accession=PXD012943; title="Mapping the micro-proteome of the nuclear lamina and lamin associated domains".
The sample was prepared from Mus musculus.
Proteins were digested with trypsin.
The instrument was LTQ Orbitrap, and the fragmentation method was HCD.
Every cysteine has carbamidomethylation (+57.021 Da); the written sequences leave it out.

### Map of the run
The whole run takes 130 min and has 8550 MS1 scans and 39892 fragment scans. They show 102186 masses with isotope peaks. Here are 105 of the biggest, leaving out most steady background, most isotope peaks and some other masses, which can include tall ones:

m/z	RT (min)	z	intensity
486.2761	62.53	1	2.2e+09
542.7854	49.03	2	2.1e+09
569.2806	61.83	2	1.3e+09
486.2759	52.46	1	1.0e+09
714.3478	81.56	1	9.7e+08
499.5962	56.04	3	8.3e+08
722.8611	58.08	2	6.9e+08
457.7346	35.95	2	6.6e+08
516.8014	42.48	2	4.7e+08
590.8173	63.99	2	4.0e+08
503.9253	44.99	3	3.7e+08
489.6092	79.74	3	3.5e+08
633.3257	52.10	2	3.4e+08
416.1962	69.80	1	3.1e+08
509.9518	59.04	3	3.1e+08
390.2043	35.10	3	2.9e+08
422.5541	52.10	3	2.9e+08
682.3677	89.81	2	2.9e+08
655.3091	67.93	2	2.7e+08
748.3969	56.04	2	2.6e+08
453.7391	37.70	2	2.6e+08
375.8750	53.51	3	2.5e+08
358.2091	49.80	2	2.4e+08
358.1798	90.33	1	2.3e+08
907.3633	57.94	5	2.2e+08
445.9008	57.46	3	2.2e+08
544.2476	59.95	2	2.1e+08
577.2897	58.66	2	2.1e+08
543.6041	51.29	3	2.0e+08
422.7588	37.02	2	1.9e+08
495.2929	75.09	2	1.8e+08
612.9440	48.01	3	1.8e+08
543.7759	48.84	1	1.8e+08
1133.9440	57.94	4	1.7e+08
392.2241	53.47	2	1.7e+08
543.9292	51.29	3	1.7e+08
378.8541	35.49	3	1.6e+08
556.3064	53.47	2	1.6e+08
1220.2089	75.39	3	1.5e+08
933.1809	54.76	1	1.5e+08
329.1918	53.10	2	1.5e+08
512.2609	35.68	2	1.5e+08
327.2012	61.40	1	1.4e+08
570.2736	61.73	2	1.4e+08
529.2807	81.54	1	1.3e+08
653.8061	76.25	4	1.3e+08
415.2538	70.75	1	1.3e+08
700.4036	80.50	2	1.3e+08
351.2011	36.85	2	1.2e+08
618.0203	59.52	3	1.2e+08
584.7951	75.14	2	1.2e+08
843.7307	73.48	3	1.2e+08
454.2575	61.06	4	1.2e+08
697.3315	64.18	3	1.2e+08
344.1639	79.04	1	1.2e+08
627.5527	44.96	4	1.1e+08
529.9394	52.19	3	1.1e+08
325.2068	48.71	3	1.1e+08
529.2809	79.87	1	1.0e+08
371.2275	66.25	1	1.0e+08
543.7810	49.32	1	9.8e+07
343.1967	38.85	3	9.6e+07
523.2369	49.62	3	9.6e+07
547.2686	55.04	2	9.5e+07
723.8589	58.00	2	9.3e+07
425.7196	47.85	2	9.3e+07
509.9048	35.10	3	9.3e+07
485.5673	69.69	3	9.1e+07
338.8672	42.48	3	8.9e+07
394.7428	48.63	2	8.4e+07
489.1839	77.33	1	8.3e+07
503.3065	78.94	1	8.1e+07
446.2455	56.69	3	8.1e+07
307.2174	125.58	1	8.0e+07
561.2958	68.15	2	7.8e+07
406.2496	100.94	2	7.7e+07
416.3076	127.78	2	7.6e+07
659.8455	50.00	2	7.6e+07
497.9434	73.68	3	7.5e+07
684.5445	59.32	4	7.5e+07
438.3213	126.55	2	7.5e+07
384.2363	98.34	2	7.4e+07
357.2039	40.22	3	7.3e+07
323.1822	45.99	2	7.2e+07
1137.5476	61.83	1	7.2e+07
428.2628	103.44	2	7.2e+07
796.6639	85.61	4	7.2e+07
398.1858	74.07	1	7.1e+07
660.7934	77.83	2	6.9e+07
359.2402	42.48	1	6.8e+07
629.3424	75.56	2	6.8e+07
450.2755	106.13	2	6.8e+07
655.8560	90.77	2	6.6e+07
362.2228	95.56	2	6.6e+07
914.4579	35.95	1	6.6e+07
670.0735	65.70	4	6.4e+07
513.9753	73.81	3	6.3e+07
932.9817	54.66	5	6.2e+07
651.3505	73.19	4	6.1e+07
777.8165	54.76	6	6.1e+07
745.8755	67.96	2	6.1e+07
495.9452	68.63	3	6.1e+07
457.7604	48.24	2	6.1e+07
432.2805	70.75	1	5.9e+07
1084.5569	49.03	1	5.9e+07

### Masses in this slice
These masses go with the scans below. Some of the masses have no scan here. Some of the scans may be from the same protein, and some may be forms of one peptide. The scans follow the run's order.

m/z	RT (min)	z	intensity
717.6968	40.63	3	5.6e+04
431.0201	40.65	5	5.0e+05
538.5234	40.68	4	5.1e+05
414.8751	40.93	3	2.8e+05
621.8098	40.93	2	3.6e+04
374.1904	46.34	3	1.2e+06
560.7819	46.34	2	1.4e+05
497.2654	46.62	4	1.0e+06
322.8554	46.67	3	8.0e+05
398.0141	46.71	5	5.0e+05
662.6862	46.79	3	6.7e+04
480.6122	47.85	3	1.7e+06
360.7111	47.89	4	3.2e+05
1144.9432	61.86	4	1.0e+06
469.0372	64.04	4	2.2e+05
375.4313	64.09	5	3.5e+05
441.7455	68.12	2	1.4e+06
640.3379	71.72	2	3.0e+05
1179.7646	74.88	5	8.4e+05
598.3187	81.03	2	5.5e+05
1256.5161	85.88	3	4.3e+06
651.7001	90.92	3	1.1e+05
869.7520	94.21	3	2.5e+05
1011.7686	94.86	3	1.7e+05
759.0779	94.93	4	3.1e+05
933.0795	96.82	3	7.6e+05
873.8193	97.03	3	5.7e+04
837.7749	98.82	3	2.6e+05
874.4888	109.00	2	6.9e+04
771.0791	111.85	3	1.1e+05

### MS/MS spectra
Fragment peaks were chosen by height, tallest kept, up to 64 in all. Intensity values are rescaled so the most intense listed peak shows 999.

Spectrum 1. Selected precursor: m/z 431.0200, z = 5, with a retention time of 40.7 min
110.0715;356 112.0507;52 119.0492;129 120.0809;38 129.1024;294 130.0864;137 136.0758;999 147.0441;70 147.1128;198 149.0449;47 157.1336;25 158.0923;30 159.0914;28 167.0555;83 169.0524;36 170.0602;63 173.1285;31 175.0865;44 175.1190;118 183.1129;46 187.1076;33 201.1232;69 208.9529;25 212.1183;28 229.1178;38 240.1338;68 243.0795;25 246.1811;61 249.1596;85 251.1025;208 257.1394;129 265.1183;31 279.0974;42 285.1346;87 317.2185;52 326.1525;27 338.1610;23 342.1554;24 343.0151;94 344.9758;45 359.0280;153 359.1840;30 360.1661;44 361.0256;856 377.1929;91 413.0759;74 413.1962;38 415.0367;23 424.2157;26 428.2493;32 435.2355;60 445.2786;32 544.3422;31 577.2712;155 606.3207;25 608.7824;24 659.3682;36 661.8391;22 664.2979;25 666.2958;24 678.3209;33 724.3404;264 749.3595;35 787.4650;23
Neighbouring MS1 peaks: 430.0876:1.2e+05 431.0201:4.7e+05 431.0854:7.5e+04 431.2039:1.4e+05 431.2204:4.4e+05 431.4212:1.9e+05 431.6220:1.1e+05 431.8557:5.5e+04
Proposed sequence: YLDYEKQHGTEKDVQAVK
ID confidence: fairly high, 90%
What each peak is: 110.0715 imm. H | 129.1024 y1-H2O | 130.0864 y1-NH3 | 136.0758 imm. Y | 147.1128 y1 | 246.1811 y2 | 249.1596 a2 | 317.2185 y3 | 428.2493 y4-NH3 | 445.2786 y4 | 544.3422 y5 | 606.3207 y11++ | 659.3682 y6 | 661.8391 y12-NH3++ | 787.4650 y7

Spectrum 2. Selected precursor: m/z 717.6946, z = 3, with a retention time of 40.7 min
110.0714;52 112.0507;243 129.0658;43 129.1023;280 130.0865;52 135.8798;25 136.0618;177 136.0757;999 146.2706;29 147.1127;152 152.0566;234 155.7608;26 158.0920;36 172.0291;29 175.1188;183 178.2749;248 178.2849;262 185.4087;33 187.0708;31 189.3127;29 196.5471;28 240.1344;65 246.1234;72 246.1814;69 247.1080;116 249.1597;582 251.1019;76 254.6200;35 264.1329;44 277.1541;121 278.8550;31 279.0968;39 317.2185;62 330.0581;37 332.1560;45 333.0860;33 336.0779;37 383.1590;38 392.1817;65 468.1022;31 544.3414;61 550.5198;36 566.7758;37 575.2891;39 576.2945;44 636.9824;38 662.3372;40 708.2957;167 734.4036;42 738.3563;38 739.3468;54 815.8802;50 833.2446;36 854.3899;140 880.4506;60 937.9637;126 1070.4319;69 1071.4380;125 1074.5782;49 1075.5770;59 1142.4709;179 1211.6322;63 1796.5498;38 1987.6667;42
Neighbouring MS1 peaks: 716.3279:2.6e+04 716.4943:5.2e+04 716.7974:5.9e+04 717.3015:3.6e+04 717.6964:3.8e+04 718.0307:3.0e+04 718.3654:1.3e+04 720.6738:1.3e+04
The same neutral mass as scan 1, at another charge and at about the same time. The peaks in common include that scan's y1, y2, y3 and y5.
Proposed sequence: YLDYEKQHGTEKDVQAVK
ID confidence: high, 99%
What each peak is: 110.0714 imm. H | 129.1023 y1-H2O | 130.0865 y1-NH3 | 136.0757 imm. Y | 147.1127 y1 | 246.1814 y2 | 249.1597 a2 | 251.1019 int(DY-CO) | 277.1541 b2 | 279.0968 int(DY) | 317.2185 y3 | 392.1817 b3 | 544.3414 y5 | 734.4036 y13++ | 880.4506 y15++ | 937.9637 y16++ | 1074.5782 y10 | 1075.5770 y10 isotope | 1211.6322 y11

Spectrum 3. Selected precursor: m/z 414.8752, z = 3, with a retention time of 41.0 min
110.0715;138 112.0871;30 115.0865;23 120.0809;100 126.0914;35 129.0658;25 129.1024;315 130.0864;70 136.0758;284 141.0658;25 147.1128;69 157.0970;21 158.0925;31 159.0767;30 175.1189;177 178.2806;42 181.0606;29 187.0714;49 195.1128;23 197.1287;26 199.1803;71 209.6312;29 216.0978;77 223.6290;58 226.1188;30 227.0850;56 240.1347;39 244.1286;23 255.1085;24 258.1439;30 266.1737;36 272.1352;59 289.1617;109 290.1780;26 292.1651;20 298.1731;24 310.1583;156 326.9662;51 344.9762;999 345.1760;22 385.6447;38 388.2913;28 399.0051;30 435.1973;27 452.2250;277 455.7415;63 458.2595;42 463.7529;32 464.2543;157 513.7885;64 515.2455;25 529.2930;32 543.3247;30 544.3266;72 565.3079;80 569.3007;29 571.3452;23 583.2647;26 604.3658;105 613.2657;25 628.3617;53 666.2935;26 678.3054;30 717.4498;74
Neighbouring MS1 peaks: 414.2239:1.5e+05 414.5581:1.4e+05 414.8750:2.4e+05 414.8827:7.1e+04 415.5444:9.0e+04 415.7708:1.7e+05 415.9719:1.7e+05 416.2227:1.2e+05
Proposed sequence: YKEAGELYNR
ID confidence: high, 99%
What each peak is: 112.0871 imm. R-NH3 | 136.0758 imm. Y | 158.0925 y1-NH3 | 175.1189 y1 | 272.1352 y2-NH3 | 289.1617 y2 | 292.1651 b2 | 435.1973 y3-NH3 | 452.2250 y3 | 565.3079 y4 | 678.3054 b6

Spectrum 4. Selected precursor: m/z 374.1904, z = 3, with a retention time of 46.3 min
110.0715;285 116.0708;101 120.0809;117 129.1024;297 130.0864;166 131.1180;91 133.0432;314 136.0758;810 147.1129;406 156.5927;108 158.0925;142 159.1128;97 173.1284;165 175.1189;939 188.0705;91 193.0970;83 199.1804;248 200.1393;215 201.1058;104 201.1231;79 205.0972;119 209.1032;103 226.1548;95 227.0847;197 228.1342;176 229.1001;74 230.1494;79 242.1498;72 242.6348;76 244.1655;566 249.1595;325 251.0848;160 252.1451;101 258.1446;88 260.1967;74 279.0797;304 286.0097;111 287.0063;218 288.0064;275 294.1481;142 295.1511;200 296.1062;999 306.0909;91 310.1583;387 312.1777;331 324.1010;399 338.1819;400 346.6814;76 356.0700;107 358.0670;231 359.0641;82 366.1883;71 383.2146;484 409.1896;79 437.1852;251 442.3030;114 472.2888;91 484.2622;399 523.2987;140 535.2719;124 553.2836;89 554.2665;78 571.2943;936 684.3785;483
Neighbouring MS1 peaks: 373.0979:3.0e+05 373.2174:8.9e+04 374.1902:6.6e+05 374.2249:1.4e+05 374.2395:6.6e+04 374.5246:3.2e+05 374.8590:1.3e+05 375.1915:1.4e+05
Proposed sequence: CYILSTAHR
ID confidence: high, 99%
What each peak is: 110.0715 imm. H | 133.0432 a1 | 136.0758 imm. Y | 156.5927 y2++ | 158.0925 y1-NH3 | 173.1284 int(LS-CO) | 175.1189 y1 | 201.1231 int(LS) | 209.1032 int(AH) | 242.6348 y4++ | 295.1511 y2-NH3 | 296.1062 a2 | 306.0909 b2-H2O | 312.1777 y2 | 324.1010 b2 | 366.1883 y3-NH3 | 383.2146 y3 | 409.1896 a3 | 437.1852 b3 | 484.2622 y4 | 553.2836 y5-H2O | 554.2665 y5-NH3 | 571.2943 y5 | 684.3785 y6

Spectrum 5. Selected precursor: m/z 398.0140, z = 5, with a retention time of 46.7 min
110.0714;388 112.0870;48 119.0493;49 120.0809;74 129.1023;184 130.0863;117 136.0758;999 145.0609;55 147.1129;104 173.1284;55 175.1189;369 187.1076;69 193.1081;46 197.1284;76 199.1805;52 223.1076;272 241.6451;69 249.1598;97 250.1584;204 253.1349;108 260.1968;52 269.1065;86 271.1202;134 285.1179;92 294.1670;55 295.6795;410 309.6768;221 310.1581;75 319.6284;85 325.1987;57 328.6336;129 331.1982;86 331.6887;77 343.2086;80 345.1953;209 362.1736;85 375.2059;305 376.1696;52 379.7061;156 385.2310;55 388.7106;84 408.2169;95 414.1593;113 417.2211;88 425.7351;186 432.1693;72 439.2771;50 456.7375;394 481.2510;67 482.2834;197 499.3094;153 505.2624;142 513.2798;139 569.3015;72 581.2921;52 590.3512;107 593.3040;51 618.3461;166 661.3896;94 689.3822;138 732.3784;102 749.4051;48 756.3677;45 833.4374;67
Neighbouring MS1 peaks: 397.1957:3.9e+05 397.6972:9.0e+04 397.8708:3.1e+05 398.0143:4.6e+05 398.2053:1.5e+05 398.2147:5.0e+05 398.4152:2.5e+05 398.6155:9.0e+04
Proposed sequence: HRGPGLASGQLYSYPARR
ID confidence: high, 99%
What each peak is: 110.0714 imm. H | 112.0870 imm. R-NH3 | 136.0758 imm. Y | 145.0609 int(SG) | 175.1189 y1 | 241.6451 y4-NH3++ | 250.1584 y4++ | 253.1349 b5++ | 294.1670 b2 | 309.6768 b6++ | 325.1987 int(PAR) | 331.6887 y5++ | 345.1953 b7++ | 375.2059 y6++ | 379.7061 b8-H2O++ | 385.2310 y3-NH3 | 388.7106 b8++ | 408.2169 b9-H2O++ | 417.2211 b9++ | 456.7375 y7++ | 481.2510 b10++ | 482.2834 y4-NH3 | 499.3094 y4 | 505.2624 b5 | 513.2798 y8++ | 590.3512 a6 | 618.3461 b6 | 661.3896 a7 | 689.3822 b7 | 732.3784 y6-NH3 | 749.4051 y6 | 833.4374 b9

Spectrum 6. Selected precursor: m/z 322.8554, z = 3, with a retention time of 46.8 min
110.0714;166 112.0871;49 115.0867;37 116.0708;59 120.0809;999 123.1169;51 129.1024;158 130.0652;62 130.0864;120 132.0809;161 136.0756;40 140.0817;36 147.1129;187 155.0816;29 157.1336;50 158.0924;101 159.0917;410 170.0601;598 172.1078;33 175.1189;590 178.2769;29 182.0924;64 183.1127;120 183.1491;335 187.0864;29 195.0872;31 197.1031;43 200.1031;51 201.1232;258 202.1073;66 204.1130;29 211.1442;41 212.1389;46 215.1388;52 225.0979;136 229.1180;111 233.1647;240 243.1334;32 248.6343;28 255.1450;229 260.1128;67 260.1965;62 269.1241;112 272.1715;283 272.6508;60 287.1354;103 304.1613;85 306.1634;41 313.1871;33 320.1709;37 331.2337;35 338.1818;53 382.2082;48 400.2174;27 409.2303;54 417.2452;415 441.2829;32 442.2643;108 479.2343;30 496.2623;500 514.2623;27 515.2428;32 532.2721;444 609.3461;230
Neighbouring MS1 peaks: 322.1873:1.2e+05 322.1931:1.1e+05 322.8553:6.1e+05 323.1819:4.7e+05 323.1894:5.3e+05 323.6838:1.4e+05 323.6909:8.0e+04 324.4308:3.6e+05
Proposed sequence: FLPISHPR
ID confidence: high, 99%
What each peak is: 110.0714 imm. H | 112.0871 imm. R-NH3 | 120.0809 imm. F | 158.0924 y1-NH3 | 175.1189 y1 | 233.1647 a2 | 248.6343 y4++ | 255.1450 y2-NH3 | 272.1715 y2 | 320.1709 int(ISH-H2O) | 338.1818 int(ISH) | 409.2303 y3 | 479.2343 y4-NH3 | 496.2623 y4 | 609.3461 y5

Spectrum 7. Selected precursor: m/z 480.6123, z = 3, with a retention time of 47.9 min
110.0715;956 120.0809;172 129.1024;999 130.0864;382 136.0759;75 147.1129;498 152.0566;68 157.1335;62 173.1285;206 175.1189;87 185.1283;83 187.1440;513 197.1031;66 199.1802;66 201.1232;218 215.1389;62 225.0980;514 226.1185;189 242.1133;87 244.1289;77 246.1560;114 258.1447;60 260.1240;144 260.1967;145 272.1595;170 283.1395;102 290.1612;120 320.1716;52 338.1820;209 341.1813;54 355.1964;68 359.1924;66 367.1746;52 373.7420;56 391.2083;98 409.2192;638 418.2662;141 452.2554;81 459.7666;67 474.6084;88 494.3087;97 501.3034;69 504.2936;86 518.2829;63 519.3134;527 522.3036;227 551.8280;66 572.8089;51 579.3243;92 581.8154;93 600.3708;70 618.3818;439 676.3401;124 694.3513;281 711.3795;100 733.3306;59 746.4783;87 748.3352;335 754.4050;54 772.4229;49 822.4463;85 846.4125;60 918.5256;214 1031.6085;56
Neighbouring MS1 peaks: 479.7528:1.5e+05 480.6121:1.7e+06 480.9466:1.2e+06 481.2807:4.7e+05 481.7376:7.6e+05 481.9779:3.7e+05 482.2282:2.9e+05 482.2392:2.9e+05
Proposed sequence: HSLAIGDKVTGTIK
ID confidence: high, 99%
What each peak is: 110.0715 imm. H | 129.1024 y1-H2O | 130.0864 y1-NH3 | 147.1129 y1 | 157.1335 int(LA-CO) | 185.1283 int(LA) | 187.1440 int(TI-CO) | 197.1031 a2 | 201.1232 y4-NH3++ | 215.1389 int(TI) | 225.0980 b2 | 242.1133 int(TGT-H2O) | 244.1289 int(DK) | 258.1447 int(VTG) | 260.1240 int(TGT) | 260.1967 y2 | 272.1595 int(SLA) | 320.1716 b3-H2O | 338.1820 b3 | 359.1924 int(VTGT) | 373.7420 y7++ | 391.2083 b4-H2O | 409.2192 b4 | 418.2662 y4 | 452.2554 b9-H2O++ | 459.7666 y9++ | 474.6084 precursor-H2O+++ | 494.3087 a5 | 501.3034 y5-H2O | 504.2936 b5-H2O | 519.3134 y5 | 522.3036 b5 | 551.8280 y11++ | 579.3243 b6 | 581.8154 b12-H2O++ | 600.3708 y6-H2O | 618.3818 y6 | 676.3401 b7-H2O | 694.3513 b7 | 746.4783 y7 | 822.4463 b8 | 918.5256 y9 | 1031.6085 y10

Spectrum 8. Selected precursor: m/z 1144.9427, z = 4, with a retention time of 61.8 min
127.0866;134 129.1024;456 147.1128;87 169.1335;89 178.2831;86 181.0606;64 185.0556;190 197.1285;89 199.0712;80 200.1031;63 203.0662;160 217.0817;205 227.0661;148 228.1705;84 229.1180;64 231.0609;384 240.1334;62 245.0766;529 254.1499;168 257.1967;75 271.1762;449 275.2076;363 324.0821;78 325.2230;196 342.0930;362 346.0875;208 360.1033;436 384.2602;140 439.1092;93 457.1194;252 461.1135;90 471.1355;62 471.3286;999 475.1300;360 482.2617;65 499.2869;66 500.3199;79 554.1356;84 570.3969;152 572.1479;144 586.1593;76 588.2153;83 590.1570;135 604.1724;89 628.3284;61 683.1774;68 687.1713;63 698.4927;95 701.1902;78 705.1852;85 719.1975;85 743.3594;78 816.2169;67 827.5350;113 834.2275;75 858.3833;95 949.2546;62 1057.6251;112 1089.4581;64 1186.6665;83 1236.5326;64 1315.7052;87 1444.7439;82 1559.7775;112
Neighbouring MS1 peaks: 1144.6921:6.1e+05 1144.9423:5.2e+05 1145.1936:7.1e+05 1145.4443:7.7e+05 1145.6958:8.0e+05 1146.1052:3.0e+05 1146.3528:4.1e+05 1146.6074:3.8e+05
Proposed sequence: unknown

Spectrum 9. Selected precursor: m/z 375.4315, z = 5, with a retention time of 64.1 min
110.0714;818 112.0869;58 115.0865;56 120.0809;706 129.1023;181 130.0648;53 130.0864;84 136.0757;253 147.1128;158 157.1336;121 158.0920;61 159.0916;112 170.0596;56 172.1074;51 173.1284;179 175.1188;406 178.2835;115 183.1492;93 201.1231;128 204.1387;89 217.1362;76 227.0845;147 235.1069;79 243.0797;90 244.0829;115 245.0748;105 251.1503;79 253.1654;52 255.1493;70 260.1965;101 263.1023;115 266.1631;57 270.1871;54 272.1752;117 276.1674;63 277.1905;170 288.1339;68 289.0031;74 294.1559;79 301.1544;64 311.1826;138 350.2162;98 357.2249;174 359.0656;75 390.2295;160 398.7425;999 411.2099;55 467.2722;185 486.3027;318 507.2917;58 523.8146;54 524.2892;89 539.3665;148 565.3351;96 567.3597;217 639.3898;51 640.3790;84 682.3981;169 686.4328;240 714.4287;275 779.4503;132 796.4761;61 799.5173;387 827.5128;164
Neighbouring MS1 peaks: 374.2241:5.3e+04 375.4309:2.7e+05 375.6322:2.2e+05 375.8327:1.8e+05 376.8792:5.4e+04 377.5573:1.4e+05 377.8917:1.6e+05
Proposed sequence: LSLRPIFLHPGRPLTR
ID confidence: high, 98%
What each peak is: 110.0714 imm. H | 112.0869 imm. R-NH3 | 120.0809 imm. F | 158.0920 y1-NH3 | 173.1284 a2 | 175.1188 y1 | 201.1231 b2 | 251.1503 int(LH) | 266.1631 y7+++ | 276.1674 y2 | 311.1826 int(PGR) | 350.2162 y6++ | 357.2249 int(SLR) | 390.2295 y7-NH3++ | 398.7425 y7++ | 467.2722 y8++ | 486.3027 y4 | 523.8146 y9++ | 539.3665 a5 | 567.3597 b5 | 682.3981 y6-NH3 | 779.4503 y7-NH3 | 796.4761 y7 | 799.5173 a7 | 827.5128 b7

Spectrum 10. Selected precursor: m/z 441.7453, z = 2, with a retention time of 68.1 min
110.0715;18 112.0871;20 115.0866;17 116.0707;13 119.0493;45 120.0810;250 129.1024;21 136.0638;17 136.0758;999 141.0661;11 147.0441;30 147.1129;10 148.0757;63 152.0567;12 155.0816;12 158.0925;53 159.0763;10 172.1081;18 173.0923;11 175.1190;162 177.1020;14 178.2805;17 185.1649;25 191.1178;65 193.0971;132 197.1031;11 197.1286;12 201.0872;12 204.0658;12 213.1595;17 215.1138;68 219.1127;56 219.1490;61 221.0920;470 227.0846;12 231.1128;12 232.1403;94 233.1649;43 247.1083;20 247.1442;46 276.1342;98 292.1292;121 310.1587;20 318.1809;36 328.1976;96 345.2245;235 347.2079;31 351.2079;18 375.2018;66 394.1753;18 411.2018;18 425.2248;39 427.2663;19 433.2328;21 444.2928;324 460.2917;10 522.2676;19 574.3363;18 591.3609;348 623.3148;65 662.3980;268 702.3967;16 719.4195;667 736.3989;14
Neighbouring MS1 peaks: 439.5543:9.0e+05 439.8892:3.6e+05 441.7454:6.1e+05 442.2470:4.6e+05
Proposed sequence: YGAFVLGR
ID confidence: high, 99%
What each peak is: 112.0871 imm. R-NH3 | 120.0810 imm. F | 136.0758 imm. Y | 158.0925 y1-NH3 | 175.1190 y1 | 185.1649 int(VL-CO) | 191.1178 int(AF-CO) | 193.0971 a2 | 213.1595 int(VL) | 215.1138 y2-NH3 | 219.1127 int(AF) | 219.1490 int(FV-CO) | 221.0920 b2 | 232.1403 y2 | 247.1442 int(FV) | 276.1342 int(GAF) | 292.1292 b3 | 318.1809 int(AFV) | 328.1976 y3-NH3 | 345.2245 y3 | 375.2018 int(GAFV) | 427.2663 y4-NH3 | 433.2328 precursor-NH3++ | 444.2928 y4 | 574.3363 y5-NH3 | 591.3609 y5 | 662.3980 y6 | 702.3967 y7-NH3 | 719.4195 y7

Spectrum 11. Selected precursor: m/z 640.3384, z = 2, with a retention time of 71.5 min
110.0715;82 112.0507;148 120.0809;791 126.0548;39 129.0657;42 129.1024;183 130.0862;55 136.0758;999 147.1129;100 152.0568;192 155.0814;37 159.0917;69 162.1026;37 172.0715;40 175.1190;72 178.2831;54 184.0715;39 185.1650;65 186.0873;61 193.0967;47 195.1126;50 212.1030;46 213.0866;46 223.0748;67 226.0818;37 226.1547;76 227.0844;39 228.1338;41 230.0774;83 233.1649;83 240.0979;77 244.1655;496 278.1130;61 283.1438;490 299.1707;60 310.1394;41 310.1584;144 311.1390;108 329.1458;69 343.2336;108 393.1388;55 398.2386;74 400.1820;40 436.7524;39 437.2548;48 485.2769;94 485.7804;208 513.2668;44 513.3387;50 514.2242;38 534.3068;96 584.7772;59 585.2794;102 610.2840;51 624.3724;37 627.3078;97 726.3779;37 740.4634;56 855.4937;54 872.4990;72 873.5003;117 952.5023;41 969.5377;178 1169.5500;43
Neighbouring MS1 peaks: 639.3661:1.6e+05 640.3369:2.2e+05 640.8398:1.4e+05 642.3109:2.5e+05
Proposed sequence: FYNDVQGLVPK
ID confidence: high, 99%
What each peak is: 120.0809 imm. F | 129.1024 y1-H2O | 130.0862 y1-NH3 | 136.0758 imm. Y | 147.1129 y1 | 186.0873 int(QG) | 226.1547 y2-H2O | 228.1338 int(VQ) | 230.0774 int(ND) | 244.1655 y2 | 278.1130 int(YN) | 283.1438 a2 | 299.1707 int(QGL) | 311.1390 b2 | 329.1458 int(NDV) | 343.2336 y3 | 393.1388 int(YND) | 398.2386 int(VQGL) | 400.1820 int(DVQG) | 485.2769 y9++ | 513.3387 y5 | 624.3724 y6-NH3 | 740.4634 y7 | 855.4937 y8 | 952.5023 y9-NH3 | 969.5377 y9

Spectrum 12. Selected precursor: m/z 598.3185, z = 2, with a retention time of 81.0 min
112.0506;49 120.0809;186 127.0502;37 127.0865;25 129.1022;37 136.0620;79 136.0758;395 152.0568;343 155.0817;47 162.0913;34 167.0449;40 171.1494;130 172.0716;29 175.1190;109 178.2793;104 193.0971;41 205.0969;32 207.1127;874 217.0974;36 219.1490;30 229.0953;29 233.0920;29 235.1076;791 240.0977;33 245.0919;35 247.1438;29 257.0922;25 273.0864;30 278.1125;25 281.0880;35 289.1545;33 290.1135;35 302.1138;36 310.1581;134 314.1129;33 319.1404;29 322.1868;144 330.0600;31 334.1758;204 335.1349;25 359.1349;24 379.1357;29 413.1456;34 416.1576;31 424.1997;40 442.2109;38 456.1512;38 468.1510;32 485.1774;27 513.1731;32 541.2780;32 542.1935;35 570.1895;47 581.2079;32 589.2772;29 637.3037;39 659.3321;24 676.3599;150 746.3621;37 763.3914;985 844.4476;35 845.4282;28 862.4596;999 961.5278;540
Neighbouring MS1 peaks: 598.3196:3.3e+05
Proposed sequence: SFVVSK(bio)FR
ID confidence: fairly high, 90%
What each peak is: 120.0809 imm. F | 175.1190 y1 | 207.1127 a2 | 217.0974 b2-H2O | 219.1490 int(FV-CO) | 235.1076 b2 | 247.1438 int(FV) | 322.1868 y2 | 334.1758 b3 | 424.1997 int(SK(bio)-H2O) | 442.2109 int(SK(bio)) | 541.2780 int(VSK(bio)) | 589.2772 int(SK(bio)F) | 659.3321 y3-NH3 | 676.3599 y3 | 746.3621 y4-NH3 | 763.3914 y4 | 844.4476 y5-H2O | 845.4282 y5-NH3 | 862.4596 y5 | 961.5278 y6

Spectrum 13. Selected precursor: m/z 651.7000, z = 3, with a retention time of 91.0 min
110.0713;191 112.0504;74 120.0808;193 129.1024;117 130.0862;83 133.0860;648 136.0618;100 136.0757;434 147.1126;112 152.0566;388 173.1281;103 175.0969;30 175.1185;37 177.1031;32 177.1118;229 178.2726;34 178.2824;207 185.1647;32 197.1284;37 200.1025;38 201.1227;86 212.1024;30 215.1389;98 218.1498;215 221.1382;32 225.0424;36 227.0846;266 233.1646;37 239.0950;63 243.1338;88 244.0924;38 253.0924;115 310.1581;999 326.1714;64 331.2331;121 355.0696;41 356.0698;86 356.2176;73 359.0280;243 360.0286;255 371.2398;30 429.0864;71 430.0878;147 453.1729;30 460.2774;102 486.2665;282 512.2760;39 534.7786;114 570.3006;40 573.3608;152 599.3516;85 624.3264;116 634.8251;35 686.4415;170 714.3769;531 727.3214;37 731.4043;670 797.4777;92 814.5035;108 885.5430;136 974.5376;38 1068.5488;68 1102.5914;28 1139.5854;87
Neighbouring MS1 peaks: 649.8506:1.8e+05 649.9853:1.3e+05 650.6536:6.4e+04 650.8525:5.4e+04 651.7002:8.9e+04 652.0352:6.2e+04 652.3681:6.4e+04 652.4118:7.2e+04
Proposed sequence: RLTDLDK(bio)AQLLEIAK
ID confidence: fairly high, 90%
What each peak is: 129.1024 y1-H2O | 130.0862 y1-NH3 | 147.1126 y1 | 201.1227 y2-NH3 | 218.1498 y2 | 331.2331 y3 | 356.2176 int(LLE) | 371.2398 b3 | 460.2774 y4 | 486.2665 b4 | 534.7786 b7++ | 570.3006 b8++ | 573.3608 y5 | 599.3516 b5 | 686.4415 y6 | 714.3769 b6 | 797.4777 y7-NH3 | 814.5035 y7 | 885.5430 y8 | 1068.5488 b7 | 1139.5854 b8

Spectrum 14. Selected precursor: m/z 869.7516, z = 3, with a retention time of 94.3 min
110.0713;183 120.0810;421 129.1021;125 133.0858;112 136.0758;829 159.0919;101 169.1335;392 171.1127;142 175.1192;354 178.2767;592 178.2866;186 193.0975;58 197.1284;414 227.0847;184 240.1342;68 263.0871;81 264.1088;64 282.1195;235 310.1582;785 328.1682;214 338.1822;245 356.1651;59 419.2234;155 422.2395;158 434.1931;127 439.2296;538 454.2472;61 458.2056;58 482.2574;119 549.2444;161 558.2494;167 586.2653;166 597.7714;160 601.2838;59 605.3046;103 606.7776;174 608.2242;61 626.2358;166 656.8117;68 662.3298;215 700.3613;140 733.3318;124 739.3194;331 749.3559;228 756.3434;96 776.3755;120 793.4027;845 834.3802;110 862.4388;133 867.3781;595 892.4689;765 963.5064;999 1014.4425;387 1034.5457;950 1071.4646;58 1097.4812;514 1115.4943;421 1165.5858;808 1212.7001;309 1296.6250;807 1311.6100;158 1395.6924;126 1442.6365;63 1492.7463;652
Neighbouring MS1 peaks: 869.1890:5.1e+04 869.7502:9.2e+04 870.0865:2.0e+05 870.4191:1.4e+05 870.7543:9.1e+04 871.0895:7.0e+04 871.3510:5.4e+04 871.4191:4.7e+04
Proposed sequence: SGHPSCLQFTPVMMAAVK(bio)TYR
ID confidence: fairly high, 90%
What each peak is: 110.0713 imm. H | 120.0810 imm. F | 136.0758 imm. Y | 169.1335 int(PV-CO) | 171.1127 int(AV) | 175.1192 y1 | 197.1284 int(PV) | 263.0871 int(MM) | 264.1088 b3-H2O | 282.1195 b3 | 328.1682 int(PVM) | 338.1822 y2 | 434.1931 b8++ | 439.2296 y3 | 454.2472 int(VK(bio)) | 458.2056 int(PSCL) | 482.2574 y6++ | 549.2444 b10-H2O++ | 558.2494 b10++ | 586.2653 int(PSCLQ) | 597.7714 b11-H2O++ | 601.2838 int(PVMMAA) | 606.7776 b11++ | 608.2242 b6-H2O | 626.2358 b6 | 733.3318 int(PSCLQF) | 739.3194 b7 | 776.3755 y4-NH3 | 793.4027 y4 | 867.3781 b8 | 892.4689 y5 | 963.5064 y6 | 1014.4425 b9 | 1034.5457 y7 | 1097.4812 b10-H2O | 1115.4943 b10 | 1165.5858 y8 | 1296.6250 y9 | 1311.6100 b12 | 1395.6924 y10 | 1492.7463 y11

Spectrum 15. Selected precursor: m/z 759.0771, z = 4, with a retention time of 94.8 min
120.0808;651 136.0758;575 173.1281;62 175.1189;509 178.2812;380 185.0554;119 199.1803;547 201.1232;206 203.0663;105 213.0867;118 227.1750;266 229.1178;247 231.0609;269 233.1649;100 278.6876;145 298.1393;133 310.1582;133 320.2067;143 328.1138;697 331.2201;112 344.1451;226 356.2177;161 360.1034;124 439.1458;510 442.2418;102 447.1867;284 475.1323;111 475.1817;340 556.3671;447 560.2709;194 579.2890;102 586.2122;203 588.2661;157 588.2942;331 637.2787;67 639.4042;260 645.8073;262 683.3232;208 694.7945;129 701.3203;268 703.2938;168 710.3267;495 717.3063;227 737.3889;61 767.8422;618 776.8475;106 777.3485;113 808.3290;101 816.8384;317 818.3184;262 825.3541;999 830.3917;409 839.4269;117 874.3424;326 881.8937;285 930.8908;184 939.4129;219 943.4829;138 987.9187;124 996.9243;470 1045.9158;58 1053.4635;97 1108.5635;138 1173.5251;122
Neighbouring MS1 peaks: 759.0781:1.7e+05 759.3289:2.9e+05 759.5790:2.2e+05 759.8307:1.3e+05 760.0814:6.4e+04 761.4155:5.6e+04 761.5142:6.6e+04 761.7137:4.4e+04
Proposed sequence: IIEPDDFLDDLDDEDYEEDT(ph)PKRR
ID confidence: high, 99%
What each peak is: 120.0808 imm. F | 136.0758 imm. Y | 175.1189 y1 | 199.1803 a2 | 201.1232 int(LD-CO) | 203.0663 int(DD-CO) | 213.0867 int(PD) | 227.1750 b2 | 229.1178 int(LD) | 231.0609 int(DD) | 278.6876 y4++ | 320.2067 y5-H3PO4++ | 328.1138 int(PDD) | 331.2201 y2 | 344.1451 int(LDD) | 356.2177 b3 | 360.1034 int(DDE) | 442.2418 y7-H3PO4++ | 475.1323 int(DDED) | 475.1817 int(PDDF) | 556.3671 y4 | 588.2661 int(PDDFL) | 588.2942 y9-H3PO4++ | 637.2787 y9++ | 639.4042 y5-H3PO4 | 645.8073 y10-H3PO4++ | 683.3232 b6 | 694.7945 y10++ | 703.2938 int(PDDFLD) | 710.3267 y11-H3PO4++ | 767.8422 y12-H3PO4++ | 825.3541 y13-H3PO4++ | 830.3917 b7 | 874.3424 y13++ | 881.8937 y14-H3PO4++ | 930.8908 y14++ | 939.4129 y15-H3PO4++ | 943.4829 b8 | 996.9243 y16-H3PO4++ | 1045.9158 y16++ | 1053.4635 y17-H3PO4++ | 1173.5251 b10

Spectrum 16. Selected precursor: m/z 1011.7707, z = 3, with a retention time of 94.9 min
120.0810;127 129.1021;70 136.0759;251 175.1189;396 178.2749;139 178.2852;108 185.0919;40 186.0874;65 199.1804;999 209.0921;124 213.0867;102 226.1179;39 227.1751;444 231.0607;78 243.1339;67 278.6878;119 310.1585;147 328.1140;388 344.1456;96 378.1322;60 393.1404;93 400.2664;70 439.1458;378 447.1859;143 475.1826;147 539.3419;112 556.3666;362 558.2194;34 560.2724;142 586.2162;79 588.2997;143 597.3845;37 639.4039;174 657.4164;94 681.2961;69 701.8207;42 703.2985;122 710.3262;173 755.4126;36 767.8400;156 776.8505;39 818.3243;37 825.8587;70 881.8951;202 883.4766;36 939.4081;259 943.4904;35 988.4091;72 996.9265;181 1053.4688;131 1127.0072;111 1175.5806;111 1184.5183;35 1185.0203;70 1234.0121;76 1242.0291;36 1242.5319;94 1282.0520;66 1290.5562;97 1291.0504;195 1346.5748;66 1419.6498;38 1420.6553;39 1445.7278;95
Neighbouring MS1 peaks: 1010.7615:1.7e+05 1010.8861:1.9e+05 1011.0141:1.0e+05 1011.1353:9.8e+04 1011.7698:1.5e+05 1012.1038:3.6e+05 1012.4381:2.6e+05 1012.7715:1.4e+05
The same neutral mass as scan 15, in a different charge state and at about the same time. Shared peaks include that scan's b2, b8, y1, y4 and y4++.
Proposed sequence: IIEPDDFLDDLDDEDYEEDT(ph)PKRR
ID confidence: medium, 65%
What each peak is: 120.0810 imm. F | 136.0759 imm. Y | 175.1189 y1 | 185.0919 int(PD-CO) | 199.1804 a2 | 213.0867 int(PD) | 227.1751 b2 | 231.0607 int(DD) | 243.1339 int(IE) | 278.6878 y4++ | 328.1140 int(PDD) | 344.1456 int(LDD) | 378.1322 int(DDF) | 475.1826 int(PDDF) | 539.3419 y4-NH3 | 556.3666 y4 | 588.2997 y9-H3PO4++ | 639.4039 y5-H3PO4 | 703.2985 int(PDDFLD) | 710.3262 y11-H3PO4++ | 767.8400 y12-H3PO4++ | 881.8951 y14-H3PO4++ | 883.4766 y7-H3PO4 | 939.4081 y15-H3PO4++ | 943.4904 b8 | 988.4091 y15++ | 996.9265 y16-H3PO4++ | 1053.4688 y17-H3PO4++ | 1127.0072 y18-H3PO4++ | 1175.5806 y9-H3PO4 | 1184.5183 y19-H3PO4++ | 1185.0203 y19-H3PO4++ isotope | 1242.0291 y20-H3PO4++ | 1242.5319 y20-H3PO4++ isotope | 1290.5562 y21-H3PO4++ | 1291.0504 y21-H3PO4++ isotope | 1419.6498 y11-H3PO4 | 1420.6553 y11-H3PO4 isotope

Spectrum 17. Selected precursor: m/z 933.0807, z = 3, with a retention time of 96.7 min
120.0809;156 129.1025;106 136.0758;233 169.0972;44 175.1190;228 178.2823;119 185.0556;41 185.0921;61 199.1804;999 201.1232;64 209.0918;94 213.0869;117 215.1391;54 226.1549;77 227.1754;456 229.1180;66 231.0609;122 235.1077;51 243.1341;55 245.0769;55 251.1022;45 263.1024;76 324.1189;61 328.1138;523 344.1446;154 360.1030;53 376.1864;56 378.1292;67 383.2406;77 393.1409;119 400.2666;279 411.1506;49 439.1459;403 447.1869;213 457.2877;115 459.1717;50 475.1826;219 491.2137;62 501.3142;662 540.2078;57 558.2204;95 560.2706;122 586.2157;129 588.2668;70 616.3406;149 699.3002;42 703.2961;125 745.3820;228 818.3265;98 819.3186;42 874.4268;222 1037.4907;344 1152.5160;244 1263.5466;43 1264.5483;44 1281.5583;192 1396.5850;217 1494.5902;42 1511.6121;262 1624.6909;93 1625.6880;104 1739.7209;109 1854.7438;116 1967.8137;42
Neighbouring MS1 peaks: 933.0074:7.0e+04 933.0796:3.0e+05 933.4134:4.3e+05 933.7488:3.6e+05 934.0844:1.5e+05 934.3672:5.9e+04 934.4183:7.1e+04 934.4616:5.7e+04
Proposed sequence: IIEPDDFLDDLDDEDYEEDTPKR
ID confidence: high, 99%
What each peak is: 120.0809 imm. F | 136.0758 imm. Y | 175.1190 y1 | 185.0921 int(PD-CO) | 199.1804 a2 | 201.1232 int(LD-CO) | 213.0869 int(PD) | 215.1391 int(IE-CO) | 226.1549 int(PK) | 227.1754 b2 | 229.1180 int(LD) | 231.0609 int(DD) | 235.1077 int(DF-CO) | 243.1341 int(IE) | 245.0769 int(DE) | 263.1024 int(DF) | 328.1138 int(PDD) | 344.1446 int(LDD) | 360.1030 int(DDE) | 376.1864 int(DFL) | 378.1292 int(DDF) | 383.2406 y3-NH3 | 400.2666 y3 | 459.1717 int(DDLD) | 475.1826 int(PDDF) | 491.2137 int(DDFL) | 501.3142 y4 | 588.2668 int(PDDFL) | 616.3406 y5 | 703.2961 int(PDDFLD) | 745.3820 y6 | 874.4268 y7 | 1037.4907 y8 | 1152.5160 y9 | 1263.5466 y10-H2O | 1264.5483 y10-H2O isotope | 1281.5583 y10 | 1396.5850 y11 | 1494.5902 y12-NH3 | 1511.6121 y12 | 1624.6909 y13 | 1625.6880 y13 isotope | 1739.7209 y14 | 1854.7438 y15

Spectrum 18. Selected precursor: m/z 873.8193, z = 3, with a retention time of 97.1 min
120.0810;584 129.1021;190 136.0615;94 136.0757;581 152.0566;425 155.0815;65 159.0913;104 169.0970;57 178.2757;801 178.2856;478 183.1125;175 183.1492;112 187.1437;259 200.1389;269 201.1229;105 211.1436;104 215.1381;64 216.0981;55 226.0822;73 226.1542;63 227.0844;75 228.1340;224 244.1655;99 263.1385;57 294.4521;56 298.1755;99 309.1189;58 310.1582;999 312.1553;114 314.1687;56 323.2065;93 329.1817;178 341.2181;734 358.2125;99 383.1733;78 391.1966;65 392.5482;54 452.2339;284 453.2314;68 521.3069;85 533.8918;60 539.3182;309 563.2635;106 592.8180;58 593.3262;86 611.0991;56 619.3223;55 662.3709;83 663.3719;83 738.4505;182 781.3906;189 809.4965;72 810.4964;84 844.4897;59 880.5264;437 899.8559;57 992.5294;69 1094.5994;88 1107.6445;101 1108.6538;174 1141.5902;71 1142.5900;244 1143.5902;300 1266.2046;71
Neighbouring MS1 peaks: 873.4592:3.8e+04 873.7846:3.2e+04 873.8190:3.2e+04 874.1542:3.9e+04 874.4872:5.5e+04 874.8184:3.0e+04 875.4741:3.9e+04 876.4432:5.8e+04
Proposed sequence: LSEPK(bio)PIFFNLNIAAAKPTPPK
ID confidence: low, 40%
What each peak is: 120.0810 imm. F | 129.1021 y1-H2O | 183.1125 b2-H2O | 201.1229 b2 | 226.1542 y2-H2O | 244.1655 y2 | 312.1553 b3-H2O | 323.2065 y3-H2O | 341.2181 y3 | 358.2125 int(PIF) | 391.1966 b5++ | 521.3069 y5-H2O | 539.3182 y5 | 619.3223 int(PIFFN) | 662.3709 int(PK(bio)PI) | 738.4505 y7 | 781.3906 b5 | 880.5264 y9 | 1107.6445 y11

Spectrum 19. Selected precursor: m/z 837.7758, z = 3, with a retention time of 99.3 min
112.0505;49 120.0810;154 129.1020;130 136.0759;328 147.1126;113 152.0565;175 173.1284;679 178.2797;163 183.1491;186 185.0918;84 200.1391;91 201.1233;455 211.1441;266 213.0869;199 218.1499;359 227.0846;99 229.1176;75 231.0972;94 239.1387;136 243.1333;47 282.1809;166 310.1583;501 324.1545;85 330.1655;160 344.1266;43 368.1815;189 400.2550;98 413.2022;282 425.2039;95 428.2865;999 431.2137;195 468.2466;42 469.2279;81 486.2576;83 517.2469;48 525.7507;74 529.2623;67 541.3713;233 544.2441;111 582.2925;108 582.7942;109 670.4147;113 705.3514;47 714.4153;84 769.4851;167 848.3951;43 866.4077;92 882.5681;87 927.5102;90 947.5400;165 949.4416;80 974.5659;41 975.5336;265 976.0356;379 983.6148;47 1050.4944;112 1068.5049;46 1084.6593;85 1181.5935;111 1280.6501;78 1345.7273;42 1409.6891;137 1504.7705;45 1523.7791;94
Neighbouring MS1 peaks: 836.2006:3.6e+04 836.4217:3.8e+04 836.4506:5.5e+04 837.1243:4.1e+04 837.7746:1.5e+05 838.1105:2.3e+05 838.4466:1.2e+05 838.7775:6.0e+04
Proposed sequence: SLETMPPETSK(bio)TTLVELPIAK
ID confidence: fairly high, 85%
What each peak is: 129.1020 y1-H2O | 147.1126 y1 | 173.1284 a2 | 183.1491 int(LP-CO) | 200.1391 y2-H2O | 201.1233 b2 | 211.1441 int(LP) | 213.0869 int(ET-H2O) | 218.1499 y2 | 229.1176 int(VE) | 231.0972 int(ET) | 243.1333 int(LE) | 282.1809 int(PIA) | 324.1545 int(PPE) | 330.1655 b3 | 413.2022 b4-H2O | 425.2039 int(PPET) | 428.2865 y4 | 431.2137 b4 | 541.3713 y5 | 544.2441 b5-H2O | 670.4147 y6 | 769.4851 y7 | 866.4077 int(PPETSK(bio)) | 882.5681 y8 | 975.5336 y16++ | 976.0356 y16++ isotope | 983.6148 y9 | 1084.6593 y10

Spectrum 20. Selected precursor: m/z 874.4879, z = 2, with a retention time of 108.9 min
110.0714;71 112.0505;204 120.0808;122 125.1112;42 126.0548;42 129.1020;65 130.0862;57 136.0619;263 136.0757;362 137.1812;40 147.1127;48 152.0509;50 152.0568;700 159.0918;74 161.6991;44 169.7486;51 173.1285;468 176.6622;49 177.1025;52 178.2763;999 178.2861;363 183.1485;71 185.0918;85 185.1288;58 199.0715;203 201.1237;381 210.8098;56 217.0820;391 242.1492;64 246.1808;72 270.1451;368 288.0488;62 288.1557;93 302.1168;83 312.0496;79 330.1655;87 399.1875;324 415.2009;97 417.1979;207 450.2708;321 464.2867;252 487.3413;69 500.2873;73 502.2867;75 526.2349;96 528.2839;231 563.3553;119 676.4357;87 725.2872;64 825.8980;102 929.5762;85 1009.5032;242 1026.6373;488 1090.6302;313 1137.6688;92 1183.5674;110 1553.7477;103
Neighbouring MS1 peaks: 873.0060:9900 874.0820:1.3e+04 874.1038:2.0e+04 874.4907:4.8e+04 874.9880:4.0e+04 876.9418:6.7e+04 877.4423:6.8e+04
Proposed sequence: SLSEIQPGM(ox)LLIGFVK
ID confidence: high, 98%
What each peak is: 120.0808 imm. F | 129.1020 y1-H2O | 130.0862 y1-NH3 | 147.1127 y1 | 173.1285 a2 | 201.1237 b2 | 246.1808 y2 | 270.1451 b3-H2O | 288.1557 b3 | 302.1168 int(PGM(ox)) | 330.1655 int(LSE) | 399.1875 b4-H2O | 415.2009 int(PGM(ox)L) | 417.1979 b4 | 450.2708 y4 | 528.2839 int(PGM(ox)LL) | 563.3553 y5 | 676.4357 y6 | 929.5762 y9-CH4SO | 1026.6373 y10-CH4SO | 1090.6302 y10

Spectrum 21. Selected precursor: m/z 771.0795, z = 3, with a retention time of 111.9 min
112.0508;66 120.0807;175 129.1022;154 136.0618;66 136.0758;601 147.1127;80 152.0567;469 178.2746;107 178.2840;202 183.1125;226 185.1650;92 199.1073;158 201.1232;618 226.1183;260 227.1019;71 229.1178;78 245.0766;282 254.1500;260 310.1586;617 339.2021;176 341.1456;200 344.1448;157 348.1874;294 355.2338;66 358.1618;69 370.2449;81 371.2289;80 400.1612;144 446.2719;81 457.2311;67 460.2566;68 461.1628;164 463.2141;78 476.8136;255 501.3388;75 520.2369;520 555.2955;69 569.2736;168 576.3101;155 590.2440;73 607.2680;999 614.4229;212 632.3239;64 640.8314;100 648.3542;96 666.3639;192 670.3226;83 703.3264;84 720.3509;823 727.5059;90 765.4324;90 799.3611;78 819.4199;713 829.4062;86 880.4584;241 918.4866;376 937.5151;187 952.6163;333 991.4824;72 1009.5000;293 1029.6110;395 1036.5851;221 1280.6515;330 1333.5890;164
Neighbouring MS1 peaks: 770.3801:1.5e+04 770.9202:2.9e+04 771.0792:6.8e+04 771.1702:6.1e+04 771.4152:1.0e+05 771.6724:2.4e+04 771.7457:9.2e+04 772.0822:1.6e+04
Proposed sequence: ISAPLTK(bio)VDEIVVLSGDNSK
ID confidence: fairly high, 85%
What each peak is: 129.1022 y1-H2O | 147.1127 y1 | 183.1125 b2-H2O | 201.1232 b2 | 245.0766 int(DE) | 254.1500 b3-H2O | 344.1448 int(VDE) | 348.1874 y3 | 358.1618 int(DEI) | 457.2311 int(VDEI) | 460.2566 b7-H2O++ | 463.2141 y4 | 520.2369 y5 | 555.2955 int(TK(bio)V) | 569.2736 int(K(bio)VD) | 576.3101 b9++ | 590.2440 y6-NH3 | 607.2680 y6 | 632.3239 b10-NH3++ | 640.8314 b10++ | 666.3639 int(PLTK(bio)) | 670.3226 int(TK(bio)VD) | 703.3264 y7-NH3 | 720.3509 y7 | 765.4324 int(PLTK(bio)V) | 819.4199 y8 | 880.4584 int(PLTK(bio)VD) | 918.4866 y9 | 937.5151 b7 | 1036.5851 b8 | 1280.6515 b10

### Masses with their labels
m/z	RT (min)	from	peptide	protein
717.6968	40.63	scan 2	YLDYEKQHGTEKDVQAVK	Pdcd11
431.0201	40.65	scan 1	YLDYEKQHGTEKDVQAVK	Pdcd11
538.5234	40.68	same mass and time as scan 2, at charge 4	YLDYEKQHGTEKDVQAVK	Pdcd11
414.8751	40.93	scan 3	YKEAGELYNR	Pdcd11
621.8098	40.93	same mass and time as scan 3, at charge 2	YKEAGELYNR	Pdcd11
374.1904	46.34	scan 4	CYILSTAHR	Pdcd11
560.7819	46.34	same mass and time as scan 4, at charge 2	CYILSTAHR	Pdcd11
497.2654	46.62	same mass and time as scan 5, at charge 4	HRGPGLASGQLYSYPARR	Dpf2
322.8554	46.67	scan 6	FLPISHPR	Pdcd11
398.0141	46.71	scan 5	HRGPGLASGQLYSYPARR	Dpf2
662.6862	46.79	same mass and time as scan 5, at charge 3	HRGPGLASGQLYSYPARR	Dpf2
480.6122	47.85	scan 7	HSLAIGDKVTGTIK	Pdcd11
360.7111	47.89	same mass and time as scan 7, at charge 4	HSLAIGDKVTGTIK	Pdcd11
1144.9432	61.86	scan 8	no label	-
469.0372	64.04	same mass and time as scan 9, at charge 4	LSLRPIFLHPGRPLTR	Pdcd11
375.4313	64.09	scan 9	LSLRPIFLHPGRPLTR	Pdcd11
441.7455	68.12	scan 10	YGAFVLGR	Pdcd11
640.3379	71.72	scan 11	FYNDVQGLVPK	Pdcd11
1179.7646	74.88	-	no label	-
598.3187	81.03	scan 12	SFVVSK(bio)FR	Son
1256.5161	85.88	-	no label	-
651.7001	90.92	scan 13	RLTDLDK(bio)AQLLEIAK	Son
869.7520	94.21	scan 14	SGHPSCLQFTPVMMAAVK(bio)TYR	Dpf2
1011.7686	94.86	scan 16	IIEPDDFLDDLDDEDYEEDT(ph)PKRR (uncertain)	Dpf2, if the peptide is right
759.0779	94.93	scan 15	IIEPDDFLDDLDDEDYEEDT(ph)PKRR	Dpf2
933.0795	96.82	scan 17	IIEPDDFLDDLDDEDYEEDTPKR	Dpf2
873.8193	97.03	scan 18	LSEPK(bio)PIFFNLNIAAAKPTPPK (only a guess)	Son, if the peptide is right
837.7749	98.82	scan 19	SLETMPPETSK(bio)TTLVELPIAK	Son
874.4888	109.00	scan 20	SLSEIQPGM(ox)LLIGFVK	Pdcd11
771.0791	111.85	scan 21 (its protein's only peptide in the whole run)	ISAPLTK(bio)VDEIVVLSGDNSK	Flot2 (rests on one peptide)

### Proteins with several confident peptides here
- Scans 1, 2, 3, 4, 6, 7, 9, 10, 11 and 20: 9 peptides of Protein RRP5 homolog (Pdcd11, Q6NS46). These scans cover residues 343-358, 561-571, 722-737, 1042-1055, 1114-1121, 1294-1302, 1698-1707, 1722-1729 and 1829-1846 of its 1862 residues.
- Scans 5, 14, 15 and 17: 4 peptides of Zinc finger protein ubi-d4 (Dpf2, Q61103). These scans cover residues 61-78, 157-180 and 301-321 of its 391 residues. Scan 16 may belong here too.
- Scans 12, 13 and 19: 3 peptides of Protein SON (Son, Q9QX47). These scans cover residues 11-18, 274-294 and 2067-2081 of its 2444 residues. Scan 18 may belong here too.